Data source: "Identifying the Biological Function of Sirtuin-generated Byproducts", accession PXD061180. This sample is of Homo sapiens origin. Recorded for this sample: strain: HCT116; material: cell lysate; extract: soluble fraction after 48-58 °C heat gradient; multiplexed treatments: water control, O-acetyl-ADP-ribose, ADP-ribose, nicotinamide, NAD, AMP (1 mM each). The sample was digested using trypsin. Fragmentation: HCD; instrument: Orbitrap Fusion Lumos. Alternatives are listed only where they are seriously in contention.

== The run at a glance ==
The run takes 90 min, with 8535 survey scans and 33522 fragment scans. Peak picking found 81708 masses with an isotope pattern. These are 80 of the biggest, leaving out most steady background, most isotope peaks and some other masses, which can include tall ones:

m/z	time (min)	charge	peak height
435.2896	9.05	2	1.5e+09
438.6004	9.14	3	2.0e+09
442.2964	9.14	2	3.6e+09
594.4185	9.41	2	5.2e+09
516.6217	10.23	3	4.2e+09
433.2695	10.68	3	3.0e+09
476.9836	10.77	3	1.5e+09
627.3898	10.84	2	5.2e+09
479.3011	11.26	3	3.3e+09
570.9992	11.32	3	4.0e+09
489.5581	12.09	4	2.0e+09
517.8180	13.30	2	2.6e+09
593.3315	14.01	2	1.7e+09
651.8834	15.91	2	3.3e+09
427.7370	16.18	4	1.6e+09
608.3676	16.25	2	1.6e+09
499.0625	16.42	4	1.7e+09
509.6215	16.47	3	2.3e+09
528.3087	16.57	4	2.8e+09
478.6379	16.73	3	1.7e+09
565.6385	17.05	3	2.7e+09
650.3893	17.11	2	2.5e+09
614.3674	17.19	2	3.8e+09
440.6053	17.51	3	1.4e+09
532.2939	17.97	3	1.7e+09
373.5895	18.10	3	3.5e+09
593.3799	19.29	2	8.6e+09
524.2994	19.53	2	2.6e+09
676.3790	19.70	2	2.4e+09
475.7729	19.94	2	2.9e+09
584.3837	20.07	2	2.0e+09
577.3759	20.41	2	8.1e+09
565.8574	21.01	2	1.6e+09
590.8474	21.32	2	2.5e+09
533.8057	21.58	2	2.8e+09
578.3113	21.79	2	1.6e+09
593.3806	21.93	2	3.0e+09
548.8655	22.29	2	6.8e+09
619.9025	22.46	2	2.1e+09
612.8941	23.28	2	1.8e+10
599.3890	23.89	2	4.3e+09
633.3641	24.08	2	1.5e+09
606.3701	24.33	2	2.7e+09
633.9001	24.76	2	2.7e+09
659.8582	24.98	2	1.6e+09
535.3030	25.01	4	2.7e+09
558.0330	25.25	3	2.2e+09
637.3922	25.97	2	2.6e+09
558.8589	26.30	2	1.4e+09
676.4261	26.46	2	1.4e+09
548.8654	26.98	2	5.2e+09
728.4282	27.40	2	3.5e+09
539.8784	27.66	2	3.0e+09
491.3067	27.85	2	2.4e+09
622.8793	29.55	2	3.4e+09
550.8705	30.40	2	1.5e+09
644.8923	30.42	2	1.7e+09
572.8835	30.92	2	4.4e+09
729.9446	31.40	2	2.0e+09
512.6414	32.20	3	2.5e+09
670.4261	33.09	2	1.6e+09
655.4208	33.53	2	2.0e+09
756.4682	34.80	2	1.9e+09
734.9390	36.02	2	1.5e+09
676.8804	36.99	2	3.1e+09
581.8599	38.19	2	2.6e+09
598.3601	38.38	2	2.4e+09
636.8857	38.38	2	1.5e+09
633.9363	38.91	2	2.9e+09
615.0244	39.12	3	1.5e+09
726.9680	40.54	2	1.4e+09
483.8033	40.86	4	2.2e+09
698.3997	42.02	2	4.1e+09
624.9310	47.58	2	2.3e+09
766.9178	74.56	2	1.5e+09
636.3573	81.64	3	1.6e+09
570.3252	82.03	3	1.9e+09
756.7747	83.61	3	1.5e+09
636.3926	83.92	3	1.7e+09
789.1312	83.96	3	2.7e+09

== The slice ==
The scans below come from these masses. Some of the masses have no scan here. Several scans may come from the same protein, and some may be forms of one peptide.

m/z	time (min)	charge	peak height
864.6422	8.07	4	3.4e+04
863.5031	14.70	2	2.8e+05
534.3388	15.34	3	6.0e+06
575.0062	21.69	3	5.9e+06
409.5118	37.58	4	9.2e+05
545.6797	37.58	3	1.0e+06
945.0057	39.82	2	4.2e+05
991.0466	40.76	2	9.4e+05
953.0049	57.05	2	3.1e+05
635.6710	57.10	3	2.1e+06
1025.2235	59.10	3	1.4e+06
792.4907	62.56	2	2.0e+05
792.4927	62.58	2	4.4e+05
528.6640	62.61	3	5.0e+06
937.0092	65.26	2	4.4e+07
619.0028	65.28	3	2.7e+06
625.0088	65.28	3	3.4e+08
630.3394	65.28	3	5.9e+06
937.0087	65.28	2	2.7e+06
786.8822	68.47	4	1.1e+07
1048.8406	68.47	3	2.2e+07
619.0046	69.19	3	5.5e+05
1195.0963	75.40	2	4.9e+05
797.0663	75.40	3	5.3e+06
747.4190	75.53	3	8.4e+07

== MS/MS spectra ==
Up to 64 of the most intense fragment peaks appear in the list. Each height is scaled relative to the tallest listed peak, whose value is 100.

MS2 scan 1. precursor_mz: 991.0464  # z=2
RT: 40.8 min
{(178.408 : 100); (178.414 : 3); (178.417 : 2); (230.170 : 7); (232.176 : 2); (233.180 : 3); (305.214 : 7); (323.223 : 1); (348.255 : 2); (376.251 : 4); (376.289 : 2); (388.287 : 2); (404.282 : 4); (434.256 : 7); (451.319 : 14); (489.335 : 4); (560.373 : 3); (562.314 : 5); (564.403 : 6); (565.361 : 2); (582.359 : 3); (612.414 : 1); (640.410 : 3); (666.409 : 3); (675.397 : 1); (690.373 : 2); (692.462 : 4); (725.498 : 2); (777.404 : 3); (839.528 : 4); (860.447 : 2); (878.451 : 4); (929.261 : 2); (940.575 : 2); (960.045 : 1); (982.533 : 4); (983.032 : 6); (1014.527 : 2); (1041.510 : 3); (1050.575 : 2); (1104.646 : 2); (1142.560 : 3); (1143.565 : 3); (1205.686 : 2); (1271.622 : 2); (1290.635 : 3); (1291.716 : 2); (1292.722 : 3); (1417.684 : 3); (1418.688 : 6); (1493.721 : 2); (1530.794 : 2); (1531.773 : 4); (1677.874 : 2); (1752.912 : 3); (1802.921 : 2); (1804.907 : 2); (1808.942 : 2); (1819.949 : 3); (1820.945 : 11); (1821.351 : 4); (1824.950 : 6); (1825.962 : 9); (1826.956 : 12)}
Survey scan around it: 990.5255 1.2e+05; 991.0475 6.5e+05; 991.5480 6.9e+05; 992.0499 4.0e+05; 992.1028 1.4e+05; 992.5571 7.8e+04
Candidate: (+304.21)-EQQSTYTFQLK(+304.21) - high, 99%
Fragment matches:
451.319  y1
564.403  y2
692.462  y3
839.528  y4
940.575  y5
1291.716  y8
434.256  b1
562.314  b2
690.373  b3
777.404  b4
878.451  b5
1041.510  b6
1142.560  b7
1417.684  b9
860.447  b5-H2O
1271.622  b8-H2O
982.533  prec-NH3^2+
305.214  whole tag
983.032  prec-NH3^2+ isotope
1143.565  b7 isotope
1292.722  y8 isotope

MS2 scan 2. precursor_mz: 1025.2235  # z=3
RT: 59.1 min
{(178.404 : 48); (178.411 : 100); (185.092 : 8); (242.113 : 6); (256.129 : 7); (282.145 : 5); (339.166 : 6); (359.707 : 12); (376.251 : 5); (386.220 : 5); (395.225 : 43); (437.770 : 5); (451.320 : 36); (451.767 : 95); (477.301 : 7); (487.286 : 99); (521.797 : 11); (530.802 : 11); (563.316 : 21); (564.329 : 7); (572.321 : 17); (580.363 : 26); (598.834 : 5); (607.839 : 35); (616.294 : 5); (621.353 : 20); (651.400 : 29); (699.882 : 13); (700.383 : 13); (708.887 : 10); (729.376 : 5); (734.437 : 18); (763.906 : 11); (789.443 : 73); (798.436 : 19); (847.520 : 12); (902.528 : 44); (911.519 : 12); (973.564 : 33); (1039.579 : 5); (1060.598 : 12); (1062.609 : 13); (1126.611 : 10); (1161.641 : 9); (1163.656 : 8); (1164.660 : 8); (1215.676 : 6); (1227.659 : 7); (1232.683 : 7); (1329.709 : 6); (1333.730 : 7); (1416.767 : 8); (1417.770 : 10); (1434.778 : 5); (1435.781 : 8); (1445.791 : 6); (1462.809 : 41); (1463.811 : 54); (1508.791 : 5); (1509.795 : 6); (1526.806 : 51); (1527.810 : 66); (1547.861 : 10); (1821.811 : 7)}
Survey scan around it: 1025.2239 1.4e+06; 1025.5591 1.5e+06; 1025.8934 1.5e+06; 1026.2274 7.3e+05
Candidate: (+304.21)-ATSGPAIASTATTLPTTTSQLM(+15.99)AEK(+304.21) - high, 99%
Fragment matches:
451.320  y1
580.363  y2
651.400  y3
798.436  y4
911.519  y5
1039.579  y6
1126.611  y7
1227.659  y8
1526.806  y11
763.906  y11^2+
376.251  b1
477.301  b2
564.329  b3
621.353  b4
789.443  b6
902.528  b7
973.564  b8
1060.598  b9
1161.641  b10
1232.683  b11
1333.730  b12
1434.778  b13
1547.861  b14
734.437  y4-CH4SO
847.520  y5-CH4SO
1062.609  y7-CH4SO
1163.656  y8-CH4SO
1462.809  y11-CH4SO
1508.791  y11-H2O
1416.767  b13-H2O
242.113  int SGP
616.294  int PTTTSQ
1164.660  y8-CH4SO isotope
1417.770  b13-H2O isotope
1435.781  b13 isotope
1463.811  y11-CH4SO isotope
1509.795  y11-H2O isotope
1527.810  y11 isotope

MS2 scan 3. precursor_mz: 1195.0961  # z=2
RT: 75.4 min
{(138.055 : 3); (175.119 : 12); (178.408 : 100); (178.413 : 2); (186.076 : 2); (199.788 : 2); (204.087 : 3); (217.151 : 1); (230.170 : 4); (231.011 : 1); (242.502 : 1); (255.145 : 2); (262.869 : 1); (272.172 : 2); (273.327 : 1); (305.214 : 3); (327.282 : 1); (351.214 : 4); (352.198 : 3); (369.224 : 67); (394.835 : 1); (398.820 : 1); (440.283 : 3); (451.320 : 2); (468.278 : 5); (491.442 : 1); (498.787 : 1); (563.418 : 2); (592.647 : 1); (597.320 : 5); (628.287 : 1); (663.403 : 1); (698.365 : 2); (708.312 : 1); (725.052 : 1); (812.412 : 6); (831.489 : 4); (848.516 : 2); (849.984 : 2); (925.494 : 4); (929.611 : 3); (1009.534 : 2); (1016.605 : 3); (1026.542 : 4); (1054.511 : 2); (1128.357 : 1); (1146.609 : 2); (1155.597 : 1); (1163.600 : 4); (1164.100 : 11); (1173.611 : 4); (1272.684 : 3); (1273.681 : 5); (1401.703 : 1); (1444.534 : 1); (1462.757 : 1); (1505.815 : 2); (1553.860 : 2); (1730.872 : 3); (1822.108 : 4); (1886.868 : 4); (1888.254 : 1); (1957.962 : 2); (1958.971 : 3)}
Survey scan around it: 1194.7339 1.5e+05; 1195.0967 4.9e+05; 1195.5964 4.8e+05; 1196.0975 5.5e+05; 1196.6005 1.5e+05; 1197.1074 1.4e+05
Candidate: (+304.21)-YETNLTFVGC(+57.02)VGM(+15.99)LDPPR - high, 99%
Fragment matches:
175.119  y1
272.172  y2
369.224  y3
468.278  b1
597.320  b2
698.365  b3
812.412  b4
925.494  b5
1026.542  b6
1173.611  b7
1272.684  b8
255.145  y2-NH3
351.214  y3-H2O
352.198  y3-NH3
1155.597  b7-H2O
440.283  a1
305.214  whole tag

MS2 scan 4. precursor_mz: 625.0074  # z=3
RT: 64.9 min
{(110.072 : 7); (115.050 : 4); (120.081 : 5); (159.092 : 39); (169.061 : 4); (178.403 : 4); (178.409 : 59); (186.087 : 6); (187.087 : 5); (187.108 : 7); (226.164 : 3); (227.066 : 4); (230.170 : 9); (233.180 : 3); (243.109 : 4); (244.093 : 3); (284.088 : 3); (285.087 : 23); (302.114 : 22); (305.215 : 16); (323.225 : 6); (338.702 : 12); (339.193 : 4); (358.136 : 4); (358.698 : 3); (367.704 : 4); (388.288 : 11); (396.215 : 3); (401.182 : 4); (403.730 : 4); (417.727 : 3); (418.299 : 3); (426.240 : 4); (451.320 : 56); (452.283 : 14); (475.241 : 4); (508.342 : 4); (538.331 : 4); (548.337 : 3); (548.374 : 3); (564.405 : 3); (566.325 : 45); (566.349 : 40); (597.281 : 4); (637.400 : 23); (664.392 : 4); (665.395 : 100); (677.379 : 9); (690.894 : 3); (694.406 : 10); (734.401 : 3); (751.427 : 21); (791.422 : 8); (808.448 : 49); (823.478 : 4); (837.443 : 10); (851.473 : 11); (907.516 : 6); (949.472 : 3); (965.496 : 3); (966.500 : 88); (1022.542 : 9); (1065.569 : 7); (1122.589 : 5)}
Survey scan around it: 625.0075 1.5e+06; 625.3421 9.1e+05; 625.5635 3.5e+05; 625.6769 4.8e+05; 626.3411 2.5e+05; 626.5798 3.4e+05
Candidate: (+304.21)-FNVWDVGGQDK(+304.21) - high, 99%
Fragment matches:
451.320  y1
226.164  y1^2+
566.349  y2
694.406  y3
751.427  y4
808.448  y5
907.516  y6
1022.542  y7
452.283  b1
566.325  b2
665.395  b3
851.473  b4
966.500  b5
1065.569  b6
1122.589  b7
548.337  y2-H2O
677.379  y3-NH3
338.702  y3-H2O^2+
339.193  y3-NH3^2+
734.401  y4-NH3
367.704  y4-NH3^2+
791.422  y5-NH3
396.215  y5-NH3^2+
949.472  b5-NH3
538.331  a2
637.400  a3
823.478  a4
115.050  int GG
186.087  int GQ
243.109  int GGQ
244.093  int QD
302.114  int WD
358.136  int GGQD
401.182  int VWD
120.081  immonium F
159.092  immonium W
305.215  whole tag

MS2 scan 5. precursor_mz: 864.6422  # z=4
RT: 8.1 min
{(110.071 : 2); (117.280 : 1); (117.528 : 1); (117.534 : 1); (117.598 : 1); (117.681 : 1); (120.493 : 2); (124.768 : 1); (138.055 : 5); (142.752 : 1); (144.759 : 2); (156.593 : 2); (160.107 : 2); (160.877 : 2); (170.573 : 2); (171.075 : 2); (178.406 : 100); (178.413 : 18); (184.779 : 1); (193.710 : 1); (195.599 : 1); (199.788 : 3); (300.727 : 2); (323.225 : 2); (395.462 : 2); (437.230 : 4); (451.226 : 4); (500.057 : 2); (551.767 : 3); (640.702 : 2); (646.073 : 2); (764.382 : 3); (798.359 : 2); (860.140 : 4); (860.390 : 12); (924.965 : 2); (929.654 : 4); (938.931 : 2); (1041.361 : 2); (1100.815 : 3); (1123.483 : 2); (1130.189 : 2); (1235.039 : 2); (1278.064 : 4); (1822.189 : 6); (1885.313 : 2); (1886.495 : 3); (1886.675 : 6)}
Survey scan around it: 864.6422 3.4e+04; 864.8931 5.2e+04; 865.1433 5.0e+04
Candidate: no peptide assigned

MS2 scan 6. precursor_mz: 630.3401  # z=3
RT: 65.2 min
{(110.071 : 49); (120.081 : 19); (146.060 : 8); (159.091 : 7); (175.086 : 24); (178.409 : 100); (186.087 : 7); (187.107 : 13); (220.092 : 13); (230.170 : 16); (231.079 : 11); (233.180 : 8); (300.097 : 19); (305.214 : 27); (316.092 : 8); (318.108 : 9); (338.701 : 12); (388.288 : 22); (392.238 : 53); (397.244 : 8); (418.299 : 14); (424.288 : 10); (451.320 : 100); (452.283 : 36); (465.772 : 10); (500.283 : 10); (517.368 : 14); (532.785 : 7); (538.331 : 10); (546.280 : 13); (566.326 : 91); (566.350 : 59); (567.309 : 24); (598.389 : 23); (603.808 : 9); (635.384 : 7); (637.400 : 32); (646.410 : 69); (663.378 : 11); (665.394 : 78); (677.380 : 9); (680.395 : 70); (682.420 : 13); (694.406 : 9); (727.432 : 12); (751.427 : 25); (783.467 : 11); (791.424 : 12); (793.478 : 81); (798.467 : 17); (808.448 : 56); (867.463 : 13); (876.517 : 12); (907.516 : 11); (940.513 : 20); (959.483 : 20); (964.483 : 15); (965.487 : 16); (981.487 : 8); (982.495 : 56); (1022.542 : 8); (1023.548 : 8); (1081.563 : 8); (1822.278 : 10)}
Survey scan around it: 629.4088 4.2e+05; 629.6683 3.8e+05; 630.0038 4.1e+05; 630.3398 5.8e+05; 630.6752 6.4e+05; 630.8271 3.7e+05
Relative to scan 4, this peptide measures about 16.00 Da heavier. The peaks in common include scan 4's b3, y1, y2, y3, y4, y5, y6 and y7. Shifted by that mass: that scan's b4 to 867.463, b5 to 982.495, b6 to 1081.563.
Candidate: (+304.21)-FNVW(+15.99)DVGGQDK(+304.21) - fairly high, 90%
Fragment matches:
451.320  y1
566.350  y2
694.406  y3
751.427  y4
808.448  y5
907.516  y6
1022.542  y7
452.283  b1
566.326  b2
665.394  b3
867.463  b4
982.495  b5
1081.563  b6
677.380  y3-NH3
338.701  y3-H2O^2+
791.424  y5-NH3
603.808  y8-H2O^2+
964.483  b5-H2O
424.288  a1
538.331  a2
637.400  a3
186.087  int GQ
318.108  int W(+15.99)D
120.081  immonium F
159.091  immonium W
305.214  whole tag
965.487  b5-H2O isotope
1023.548  y7 isotope

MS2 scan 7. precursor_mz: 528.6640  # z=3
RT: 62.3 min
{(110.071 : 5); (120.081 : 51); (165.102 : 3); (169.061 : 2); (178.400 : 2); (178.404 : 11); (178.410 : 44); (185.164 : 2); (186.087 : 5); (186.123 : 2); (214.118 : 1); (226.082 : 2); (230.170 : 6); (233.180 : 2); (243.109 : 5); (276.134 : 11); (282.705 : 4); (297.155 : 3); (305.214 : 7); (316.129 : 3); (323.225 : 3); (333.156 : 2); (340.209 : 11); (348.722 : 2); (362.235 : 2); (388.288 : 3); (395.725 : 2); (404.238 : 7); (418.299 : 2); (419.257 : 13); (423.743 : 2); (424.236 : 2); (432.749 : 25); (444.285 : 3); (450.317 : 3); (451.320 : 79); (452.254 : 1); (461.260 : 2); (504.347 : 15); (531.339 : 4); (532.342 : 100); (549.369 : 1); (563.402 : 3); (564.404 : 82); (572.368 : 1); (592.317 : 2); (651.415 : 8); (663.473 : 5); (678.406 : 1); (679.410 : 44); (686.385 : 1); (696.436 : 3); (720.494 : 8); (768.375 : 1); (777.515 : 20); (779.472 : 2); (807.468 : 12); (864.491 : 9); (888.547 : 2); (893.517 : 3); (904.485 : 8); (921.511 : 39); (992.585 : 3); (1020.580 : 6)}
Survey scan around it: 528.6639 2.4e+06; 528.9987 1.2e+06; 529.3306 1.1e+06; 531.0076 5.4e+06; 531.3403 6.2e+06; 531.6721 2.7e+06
Candidate: (+304.21)-GGLFQGGVLK(+304.21) - high, 99%
Fragment matches:
451.320  y1
564.404  y2
282.705  y2^2+
663.473  y3
720.494  y4
777.515  y5
362.235  b1
419.257  b2
532.342  b3
679.410  b4
807.468  b5
864.491  b6
921.511  b7
1020.580  b8
888.547  y6-NH3
904.485  b7-NH3
504.347  a3
651.415  a4
779.472  a5
893.517  a7
992.585  a8
186.087  int QG
214.118  int GGV
243.109  int QGG
276.134  int FQ
333.156  int FQG
120.081  immonium F
305.214  whole tag

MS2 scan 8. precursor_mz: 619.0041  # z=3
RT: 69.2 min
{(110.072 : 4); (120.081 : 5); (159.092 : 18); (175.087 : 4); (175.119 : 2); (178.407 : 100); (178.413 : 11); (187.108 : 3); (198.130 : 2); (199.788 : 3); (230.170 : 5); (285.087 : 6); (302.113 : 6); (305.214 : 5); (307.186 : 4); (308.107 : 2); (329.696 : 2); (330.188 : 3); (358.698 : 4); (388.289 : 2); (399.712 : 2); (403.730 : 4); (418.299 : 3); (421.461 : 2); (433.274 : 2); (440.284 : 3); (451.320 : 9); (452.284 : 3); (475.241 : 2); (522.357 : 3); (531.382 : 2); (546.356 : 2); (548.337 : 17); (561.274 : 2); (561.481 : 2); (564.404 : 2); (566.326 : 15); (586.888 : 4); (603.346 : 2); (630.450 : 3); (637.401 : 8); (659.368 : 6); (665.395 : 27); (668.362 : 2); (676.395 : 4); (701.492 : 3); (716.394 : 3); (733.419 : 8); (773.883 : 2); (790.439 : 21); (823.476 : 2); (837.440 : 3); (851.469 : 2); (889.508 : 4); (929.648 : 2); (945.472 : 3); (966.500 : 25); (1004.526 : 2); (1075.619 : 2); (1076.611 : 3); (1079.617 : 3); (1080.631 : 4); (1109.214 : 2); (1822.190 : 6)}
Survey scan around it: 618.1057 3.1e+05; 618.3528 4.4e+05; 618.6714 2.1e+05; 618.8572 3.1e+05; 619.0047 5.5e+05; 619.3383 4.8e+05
Relative to scan 4, the neutral mass is about 18.01 Da lighter. Recurring here: scan 4's b1, b2, b3, b4, b5 and y1. Moved by the same mass: scan 4's y2 to 548.337, y3 to 676.395, y4 to 733.419, y5 to 790.439, y6 to 889.508.
Candidate: (+304.21)-FNVWDVGGQD(-18.01)K(+304.21) - fairly high, 90%
Fragment matches:
451.320  y1
548.337  y2
676.395  y3
733.419  y4
790.439  y5
889.508  y6
1004.526  y7
452.284  b1
566.326  b2
665.395  b3
851.469  b4
966.500  b5
659.368  y3-NH3
329.696  y3-H2O^2+
330.188  y3-NH3^2+
716.394  y4-NH3
358.698  y4-NH3^2+
637.401  a3
823.476  a4
302.113  int WD
120.081  immonium F
159.092  immonium W
305.214  whole tag

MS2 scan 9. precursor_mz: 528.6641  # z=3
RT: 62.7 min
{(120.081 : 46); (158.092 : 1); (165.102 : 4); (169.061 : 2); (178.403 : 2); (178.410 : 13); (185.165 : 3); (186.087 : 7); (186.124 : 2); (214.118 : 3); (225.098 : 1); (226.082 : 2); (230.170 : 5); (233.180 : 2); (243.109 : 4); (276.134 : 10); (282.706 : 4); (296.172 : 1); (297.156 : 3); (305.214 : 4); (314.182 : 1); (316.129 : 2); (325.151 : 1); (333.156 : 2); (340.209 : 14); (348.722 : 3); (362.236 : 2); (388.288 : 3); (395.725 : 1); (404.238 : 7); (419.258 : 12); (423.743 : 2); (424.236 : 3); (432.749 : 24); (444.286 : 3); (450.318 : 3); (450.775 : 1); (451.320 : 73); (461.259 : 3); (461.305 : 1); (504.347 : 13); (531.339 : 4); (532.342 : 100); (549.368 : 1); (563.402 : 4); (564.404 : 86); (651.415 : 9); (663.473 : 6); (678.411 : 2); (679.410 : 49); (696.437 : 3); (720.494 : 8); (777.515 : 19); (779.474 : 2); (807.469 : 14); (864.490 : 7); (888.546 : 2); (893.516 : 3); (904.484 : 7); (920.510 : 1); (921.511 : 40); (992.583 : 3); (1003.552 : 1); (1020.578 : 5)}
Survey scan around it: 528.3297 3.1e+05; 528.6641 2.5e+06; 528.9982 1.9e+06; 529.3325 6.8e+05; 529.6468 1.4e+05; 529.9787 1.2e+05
The same precursor as scan 7 and at about the same time. The peaks in common include scan 7's b7, b8, y1, y2, y2^2+, y3, y4 and y5.
Candidate: (+304.21)-GGLFQGGVLK(+304.21) - high, 99%
Fragment matches:
451.320  y1
564.404  y2
282.706  y2^2+
663.473  y3
720.494  y4
777.515  y5
362.236  b1
419.258  b2
532.342  b3
679.410  b4
807.469  b5
864.490  b6
921.511  b7
1020.578  b8
888.546  y6-NH3
904.484  b7-NH3
1003.552  b8-NH3
504.347  a3
651.415  a4
779.474  a5
893.516  a7
992.583  a8
158.092  int QG-CO
186.087  int QG
214.118  int GGV
243.109  int QGG
276.134  int FQ
333.156  int FQG
120.081  immonium F
305.214  whole tag

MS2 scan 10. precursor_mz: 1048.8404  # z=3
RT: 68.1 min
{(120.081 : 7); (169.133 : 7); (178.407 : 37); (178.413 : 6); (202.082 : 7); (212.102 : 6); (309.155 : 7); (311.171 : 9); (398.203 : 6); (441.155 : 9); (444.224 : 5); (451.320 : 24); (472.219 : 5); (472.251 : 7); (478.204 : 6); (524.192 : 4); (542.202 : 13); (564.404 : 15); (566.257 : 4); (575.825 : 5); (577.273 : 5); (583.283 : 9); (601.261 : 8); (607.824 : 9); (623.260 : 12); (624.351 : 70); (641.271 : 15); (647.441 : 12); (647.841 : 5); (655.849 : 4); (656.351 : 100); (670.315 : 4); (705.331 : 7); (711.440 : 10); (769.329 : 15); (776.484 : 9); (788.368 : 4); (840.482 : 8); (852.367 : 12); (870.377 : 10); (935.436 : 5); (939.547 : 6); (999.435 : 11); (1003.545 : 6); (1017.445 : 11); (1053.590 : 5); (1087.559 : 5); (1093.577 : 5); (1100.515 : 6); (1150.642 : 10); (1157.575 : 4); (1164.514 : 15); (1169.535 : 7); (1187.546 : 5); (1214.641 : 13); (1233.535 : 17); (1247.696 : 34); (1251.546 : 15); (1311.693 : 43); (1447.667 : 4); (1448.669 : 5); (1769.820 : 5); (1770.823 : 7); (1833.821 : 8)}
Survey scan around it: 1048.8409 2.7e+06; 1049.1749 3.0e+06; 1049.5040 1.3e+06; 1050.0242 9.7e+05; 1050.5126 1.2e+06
Candidate: (+42.01)-M(+15.99)NHTVQTFFSPVNSGQPPNYEM(+15.99)LK(+304.21) - high, 99%
Fragment matches:
451.320  y1
564.404  y2
711.440  y3
840.482  y4
1003.545  y5
1214.641  y7
607.824  y7^2+
1311.693  y8
656.351  y8^2+
441.155  b3
542.202  b4
641.271  b5
769.329  b6
870.377  b7
1017.445  b8
1164.514  b9
1251.546  b10
1447.667  b12
1833.821  b16
647.441  y3-CH4SO
776.484  y4-CH4SO
939.547  y5-CH4SO
1053.590  y6-CH4SO
1150.642  y7-CH4SO
575.825  y7-CH4SO^2+
1247.696  y8-CH4SO
624.351  y8-CH4SO^2+
647.841  y8-NH3^2+
478.204  b4-CH4SO
524.192  b4-H2O
577.273  b5-CH4SO
623.260  b5-H2O
705.331  b6-CH4SO
852.367  b7-H2O
999.435  b8-H2O
1100.515  b9-CH4SO
1187.546  b10-CH4SO
1233.535  b10-H2O
1769.820  b16-CH4SO
202.082  int NS
212.102  int PN
309.155  int PPN
311.171  int PVN
398.203  int SPVN
472.219  int PPNY
583.283  int PVNSGQ
601.261  int PPNYE
120.081  immonium F
1448.669  b12 isotope
1770.823  b16-CH4SO isotope

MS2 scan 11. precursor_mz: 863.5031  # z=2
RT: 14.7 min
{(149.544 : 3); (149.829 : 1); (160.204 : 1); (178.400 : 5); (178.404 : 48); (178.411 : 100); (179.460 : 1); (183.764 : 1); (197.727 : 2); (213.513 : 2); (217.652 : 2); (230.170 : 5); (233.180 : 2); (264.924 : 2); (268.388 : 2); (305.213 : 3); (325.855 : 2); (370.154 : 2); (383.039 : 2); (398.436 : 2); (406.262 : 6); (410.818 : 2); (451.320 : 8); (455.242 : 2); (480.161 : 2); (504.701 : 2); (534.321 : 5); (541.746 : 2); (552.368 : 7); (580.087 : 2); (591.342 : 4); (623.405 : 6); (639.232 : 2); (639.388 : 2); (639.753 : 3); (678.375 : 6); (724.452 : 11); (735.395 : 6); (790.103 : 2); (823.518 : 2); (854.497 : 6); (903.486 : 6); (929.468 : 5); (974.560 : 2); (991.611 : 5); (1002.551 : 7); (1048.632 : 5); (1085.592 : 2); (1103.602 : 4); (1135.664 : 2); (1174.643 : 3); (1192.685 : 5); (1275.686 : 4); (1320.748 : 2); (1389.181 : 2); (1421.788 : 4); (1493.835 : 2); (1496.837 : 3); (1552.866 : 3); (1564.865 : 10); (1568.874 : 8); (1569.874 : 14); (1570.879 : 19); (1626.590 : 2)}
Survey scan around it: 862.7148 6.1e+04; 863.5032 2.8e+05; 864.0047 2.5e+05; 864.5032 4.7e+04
Candidate: (+304.21)-TQGSGPAVTATK(+304.21) - high, 99%
Fragment matches:
451.320  y1
552.368  y2
623.405  y3
724.452  y4
823.518  y5
991.611  y7
1048.632  y8
1135.664  y9
1192.685  y10
1320.748  y11
406.262  b1
534.321  b2
591.342  b3
678.375  b4
735.395  b5
903.486  b7
1002.551  b8
1103.602  b9
1174.643  b10
1275.686  b11
1085.592  b9-H2O
974.560  a8
854.497  prec-H2O^2+
305.213  whole tag

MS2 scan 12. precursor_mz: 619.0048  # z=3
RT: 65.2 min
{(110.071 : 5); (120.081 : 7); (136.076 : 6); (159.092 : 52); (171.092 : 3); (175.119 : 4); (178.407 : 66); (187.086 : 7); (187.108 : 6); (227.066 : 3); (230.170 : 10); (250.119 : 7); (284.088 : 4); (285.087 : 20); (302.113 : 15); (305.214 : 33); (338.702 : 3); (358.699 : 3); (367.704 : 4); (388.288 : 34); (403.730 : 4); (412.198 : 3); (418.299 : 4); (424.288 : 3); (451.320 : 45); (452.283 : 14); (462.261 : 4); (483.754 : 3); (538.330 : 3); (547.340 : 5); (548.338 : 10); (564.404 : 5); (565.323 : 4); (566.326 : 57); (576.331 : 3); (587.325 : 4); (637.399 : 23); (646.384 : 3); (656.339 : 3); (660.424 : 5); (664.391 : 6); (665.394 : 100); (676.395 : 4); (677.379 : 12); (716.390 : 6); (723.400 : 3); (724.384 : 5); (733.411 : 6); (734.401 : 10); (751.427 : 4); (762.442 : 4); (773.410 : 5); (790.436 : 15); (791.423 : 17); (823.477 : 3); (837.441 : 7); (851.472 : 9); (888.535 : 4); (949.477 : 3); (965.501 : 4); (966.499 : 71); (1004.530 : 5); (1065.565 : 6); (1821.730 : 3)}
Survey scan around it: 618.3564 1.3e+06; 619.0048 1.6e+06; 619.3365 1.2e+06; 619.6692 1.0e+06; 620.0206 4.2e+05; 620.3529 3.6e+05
The same precursor as scan 8, but 4 min earlier. Shared peaks include scan 8's b4, b5, y1, y2, y3, y4, y5 and y7.
Candidate: (+304.21)-FNVWDVGGQD(-18.01)K(+304.21) - fairly high, 85%; alternatively none of these - very low, 15%
Fragment matches:
451.320  y1
548.338  y2
676.395  y3
338.702  y3^2+
733.411  y4
790.436  y5
1004.530  y7
452.283  b1
566.326  b2
665.394  b3
851.472  b4
966.499  b5
1065.565  b6
716.390  y4-NH3
358.699  y4-NH3^2+
773.410  y5-NH3
949.477  b5-NH3
424.288  a1
538.330  a2
637.399  a3
823.477  a4
302.113  int WD
120.081  immonium F
159.092  immonium W
305.214  whole tag

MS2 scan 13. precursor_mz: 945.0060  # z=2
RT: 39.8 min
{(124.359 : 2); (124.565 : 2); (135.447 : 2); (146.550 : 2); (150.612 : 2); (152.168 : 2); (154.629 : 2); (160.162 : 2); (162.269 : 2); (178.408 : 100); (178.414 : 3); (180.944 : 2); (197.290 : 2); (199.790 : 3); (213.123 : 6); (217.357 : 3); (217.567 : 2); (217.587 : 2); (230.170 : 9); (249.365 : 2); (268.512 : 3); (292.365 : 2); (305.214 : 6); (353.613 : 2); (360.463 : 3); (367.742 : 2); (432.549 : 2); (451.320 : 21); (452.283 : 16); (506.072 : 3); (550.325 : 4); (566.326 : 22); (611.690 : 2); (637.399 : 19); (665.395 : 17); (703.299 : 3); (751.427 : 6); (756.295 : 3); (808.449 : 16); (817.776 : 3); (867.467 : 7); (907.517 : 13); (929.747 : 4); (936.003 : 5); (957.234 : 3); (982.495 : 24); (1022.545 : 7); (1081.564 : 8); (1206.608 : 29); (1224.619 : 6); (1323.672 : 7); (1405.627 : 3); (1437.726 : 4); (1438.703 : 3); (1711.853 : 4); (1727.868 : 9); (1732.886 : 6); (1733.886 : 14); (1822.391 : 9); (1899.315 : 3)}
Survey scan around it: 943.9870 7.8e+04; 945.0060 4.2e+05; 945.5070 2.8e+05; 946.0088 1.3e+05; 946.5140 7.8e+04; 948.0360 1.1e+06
Same neutral mass as scan 6, in a different charge state, but 25 min earlier. Recurring here: scan 6's b4, b5, b6, y1, y4, y5, y6 and y7.
Candidate: (+304.21)-FNVW(+15.99)DVGGQDK(+304.21) - fairly high, 90%
Fragment matches:
451.320  y1
751.427  y4
808.449  y5
907.517  y6
1022.545  y7
1224.619  y8
1437.726  y10
452.283  b1
566.326  b2
665.395  b3
867.467  b4
982.495  b5
1081.564  b6
1323.672  b9
1438.703  b10
1206.608  y8-H2O
637.399  a3
936.003  prec-H2O^2+
305.214  whole tag

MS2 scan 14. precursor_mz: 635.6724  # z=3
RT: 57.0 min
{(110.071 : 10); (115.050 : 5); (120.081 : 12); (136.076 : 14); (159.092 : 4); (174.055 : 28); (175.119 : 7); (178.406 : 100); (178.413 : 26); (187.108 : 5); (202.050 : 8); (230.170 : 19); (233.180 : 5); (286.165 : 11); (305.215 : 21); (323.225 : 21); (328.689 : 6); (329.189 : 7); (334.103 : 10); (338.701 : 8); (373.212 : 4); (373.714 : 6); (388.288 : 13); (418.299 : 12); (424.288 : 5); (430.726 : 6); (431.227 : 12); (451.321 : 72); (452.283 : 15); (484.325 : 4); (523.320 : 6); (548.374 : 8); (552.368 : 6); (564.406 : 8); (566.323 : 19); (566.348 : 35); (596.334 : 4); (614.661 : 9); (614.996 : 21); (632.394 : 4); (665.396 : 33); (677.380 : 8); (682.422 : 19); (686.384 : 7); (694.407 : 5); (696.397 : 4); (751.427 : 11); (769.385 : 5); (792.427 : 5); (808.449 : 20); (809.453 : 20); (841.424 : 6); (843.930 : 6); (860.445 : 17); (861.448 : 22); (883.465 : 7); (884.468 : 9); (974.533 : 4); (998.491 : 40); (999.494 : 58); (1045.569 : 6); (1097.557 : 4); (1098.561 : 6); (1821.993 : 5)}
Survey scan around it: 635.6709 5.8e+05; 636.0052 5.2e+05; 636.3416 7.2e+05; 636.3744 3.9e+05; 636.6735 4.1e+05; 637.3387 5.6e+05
Against scan 4, the neutral mass is about 32.00 Da heavier. Shared peaks include that scan's b1, b2, b3, y1, y2, y3, y4 and y5. Moved by the same mass: scan 4's b4 to 883.465, b5 to 998.491, b6 to 1097.557.
Candidate: (+304.21)-FNVW(+31.99)DVGGQDK(+304.21) - fairly high, 90%
Fragment matches:
451.321  y1
566.348  y2
694.407  y3
751.427  y4
808.449  y5
452.283  b1
566.323  b2
665.396  b3
883.465  b4
998.491  b5
1097.557  b6
677.380  y3-NH3
338.701  y3-H2O^2+
424.288  a1
120.081  immonium F
159.092  immonium W
305.215  whole tag
809.453  y5 isotope

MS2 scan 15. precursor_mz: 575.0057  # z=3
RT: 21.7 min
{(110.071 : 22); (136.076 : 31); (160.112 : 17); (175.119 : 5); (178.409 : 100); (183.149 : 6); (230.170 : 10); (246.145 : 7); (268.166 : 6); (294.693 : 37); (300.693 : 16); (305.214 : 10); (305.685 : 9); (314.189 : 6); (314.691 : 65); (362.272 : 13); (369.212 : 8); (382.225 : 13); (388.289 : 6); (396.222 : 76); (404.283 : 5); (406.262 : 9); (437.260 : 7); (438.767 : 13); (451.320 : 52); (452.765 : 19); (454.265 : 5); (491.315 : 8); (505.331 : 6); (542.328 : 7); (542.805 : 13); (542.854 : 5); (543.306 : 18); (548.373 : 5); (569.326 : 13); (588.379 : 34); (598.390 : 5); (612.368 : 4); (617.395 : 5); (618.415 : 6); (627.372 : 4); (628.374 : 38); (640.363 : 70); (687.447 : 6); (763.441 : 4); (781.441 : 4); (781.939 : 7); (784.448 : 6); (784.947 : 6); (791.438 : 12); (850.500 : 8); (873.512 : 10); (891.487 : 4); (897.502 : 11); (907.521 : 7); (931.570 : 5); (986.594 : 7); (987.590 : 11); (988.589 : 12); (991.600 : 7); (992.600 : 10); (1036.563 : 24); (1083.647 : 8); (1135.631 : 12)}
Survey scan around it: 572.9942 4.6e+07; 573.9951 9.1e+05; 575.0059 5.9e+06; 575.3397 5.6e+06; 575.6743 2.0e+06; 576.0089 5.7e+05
Candidate: (+304.21)-TYAPIGEVHK(+304.21) - high, 99%
Fragment matches:
451.320  y1
588.379  y2
294.693  y2^2+
687.447  y3
873.512  y5
437.260  y5^2+
986.594  y6
1083.647  y7
542.328  y7^2+
406.262  b1
569.326  b2
640.363  b3
850.500  b5
907.521  b6
1036.563  b7
1135.631  b8
612.368  a3
268.166  int PIG
110.071  immonium H
136.076  immonium Y
305.214  whole tag

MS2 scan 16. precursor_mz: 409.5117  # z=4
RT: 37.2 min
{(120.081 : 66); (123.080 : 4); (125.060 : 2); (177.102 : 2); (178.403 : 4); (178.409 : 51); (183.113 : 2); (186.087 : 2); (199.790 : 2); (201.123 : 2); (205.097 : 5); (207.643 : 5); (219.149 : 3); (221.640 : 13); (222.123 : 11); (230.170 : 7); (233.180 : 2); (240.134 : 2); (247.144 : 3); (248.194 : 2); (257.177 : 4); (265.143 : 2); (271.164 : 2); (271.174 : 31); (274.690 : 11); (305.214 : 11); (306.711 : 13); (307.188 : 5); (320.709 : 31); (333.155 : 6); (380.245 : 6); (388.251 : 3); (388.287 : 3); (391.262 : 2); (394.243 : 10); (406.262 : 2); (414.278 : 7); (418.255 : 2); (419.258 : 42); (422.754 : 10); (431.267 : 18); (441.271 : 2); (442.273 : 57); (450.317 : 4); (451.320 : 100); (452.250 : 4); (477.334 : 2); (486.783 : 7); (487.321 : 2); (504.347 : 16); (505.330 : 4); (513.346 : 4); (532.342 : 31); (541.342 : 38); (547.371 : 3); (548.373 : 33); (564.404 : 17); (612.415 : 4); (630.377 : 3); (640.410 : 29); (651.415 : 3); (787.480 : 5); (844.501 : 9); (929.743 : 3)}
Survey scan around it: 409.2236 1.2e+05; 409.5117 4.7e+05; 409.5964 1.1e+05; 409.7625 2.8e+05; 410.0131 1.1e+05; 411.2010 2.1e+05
Candidate: (+304.21)-HVVFGQVIK(+304.21) - high, 99%
Fragment matches:
451.320  y1
564.404  y2
442.273  b1
221.640  b1^2+
541.342  b2
271.174  b2^2+
640.410  b3
320.709  b3^2+
787.480  b4
394.243  b4^2+
844.501  b5
422.754  b5^2+
486.783  b6^2+
414.278  a1
513.346  a2
612.415  a3
177.102  int FG-CO
186.087  int GQ
205.097  int FG
219.149  int VF-CO
247.144  int VF
333.155  int FGQ
120.081  immonium F
305.214  whole tag

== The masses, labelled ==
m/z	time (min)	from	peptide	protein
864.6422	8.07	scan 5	unlabelled	-
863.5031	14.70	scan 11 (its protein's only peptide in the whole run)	(+304.21)-TQGSGPAVTATK(+304.21)	POLH (rests on one peptide)
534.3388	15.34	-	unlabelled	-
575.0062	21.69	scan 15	(+304.21)-TYAPIGEVHK(+304.21)	ATP2A2
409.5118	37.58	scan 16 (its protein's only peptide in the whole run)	(+304.21)-HVVFGQVIK(+304.21)	PPID (rests on one peptide)
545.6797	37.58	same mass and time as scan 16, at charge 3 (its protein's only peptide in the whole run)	(+304.21)-HVVFGQVIK(+304.21)	PPID (rests on one peptide)
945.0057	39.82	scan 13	(+304.21)-FNVW(+15.99)DVGGQDK(+304.21)	ARF6
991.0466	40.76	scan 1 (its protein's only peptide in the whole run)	(+304.21)-EQQSTYTFQLK(+304.21)	PCDH1 (rests on one peptide)
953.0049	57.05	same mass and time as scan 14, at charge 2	(+304.21)-FNVW(+31.99)DVGGQDK(+304.21)	ARF6
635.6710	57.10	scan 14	(+304.21)-FNVW(+31.99)DVGGQDK(+304.21)	ARF6
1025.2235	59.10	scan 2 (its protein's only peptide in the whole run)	(+304.21)-ATSGPAIASTATTLPTTTSQLM(+15.99)AEK(+304.21)	C6orf132 (rests on one peptide)
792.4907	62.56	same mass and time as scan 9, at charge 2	(+304.21)-GGLFQGGVLK(+304.21)	WIPF2
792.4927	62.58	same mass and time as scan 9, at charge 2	(+304.21)-GGLFQGGVLK(+304.21)	WIPF2
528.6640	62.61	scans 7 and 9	(+304.21)-GGLFQGGVLK(+304.21)	WIPF2
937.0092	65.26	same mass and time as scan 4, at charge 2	(+304.21)-FNVWDVGGQDK(+304.21)	ARF6
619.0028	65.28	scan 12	(+304.21)-FNVWDVGGQD(-18.01)K(+304.21)	ARF6
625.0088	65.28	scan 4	(+304.21)-FNVWDVGGQDK(+304.21)	ARF6
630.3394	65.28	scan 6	(+304.21)-FNVW(+15.99)DVGGQDK(+304.21)	ARF6
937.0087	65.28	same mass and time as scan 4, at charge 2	(+304.21)-FNVWDVGGQDK(+304.21)	ARF6
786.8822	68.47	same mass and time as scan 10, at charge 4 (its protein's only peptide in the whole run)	(+42.01)-M(+15.99)NHTVQTFFSPVNSGQPPNYEM(+15.99)LK(+304.21)	IFITM3 (or a close relative) (rests on one peptide)
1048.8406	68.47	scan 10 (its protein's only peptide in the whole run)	(+42.01)-M(+15.99)NHTVQTFFSPVNSGQPPNYEM(+15.99)LK(+304.21)	IFITM3 (or a close relative) (rests on one peptide)
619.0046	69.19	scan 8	(+304.21)-FNVWDVGGQD(-18.01)K(+304.21)	ARF6
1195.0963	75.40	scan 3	(+304.21)-YETNLTFVGC(+57.02)VGM(+15.99)LDPPR	ATP2A2
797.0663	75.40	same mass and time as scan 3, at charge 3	(+304.21)-YETNLTFVGC(+57.02)VGM(+15.99)LDPPR	ATP2A2
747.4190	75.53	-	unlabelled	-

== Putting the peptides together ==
- Scans 3 and 15: 2 peptides of Sarcoplasmic/endoplasmic reticulum calcium ATPase 2 (ATP2A2, P16615). These scans cover residues 388-397 and 586-603 of its 1042 residues.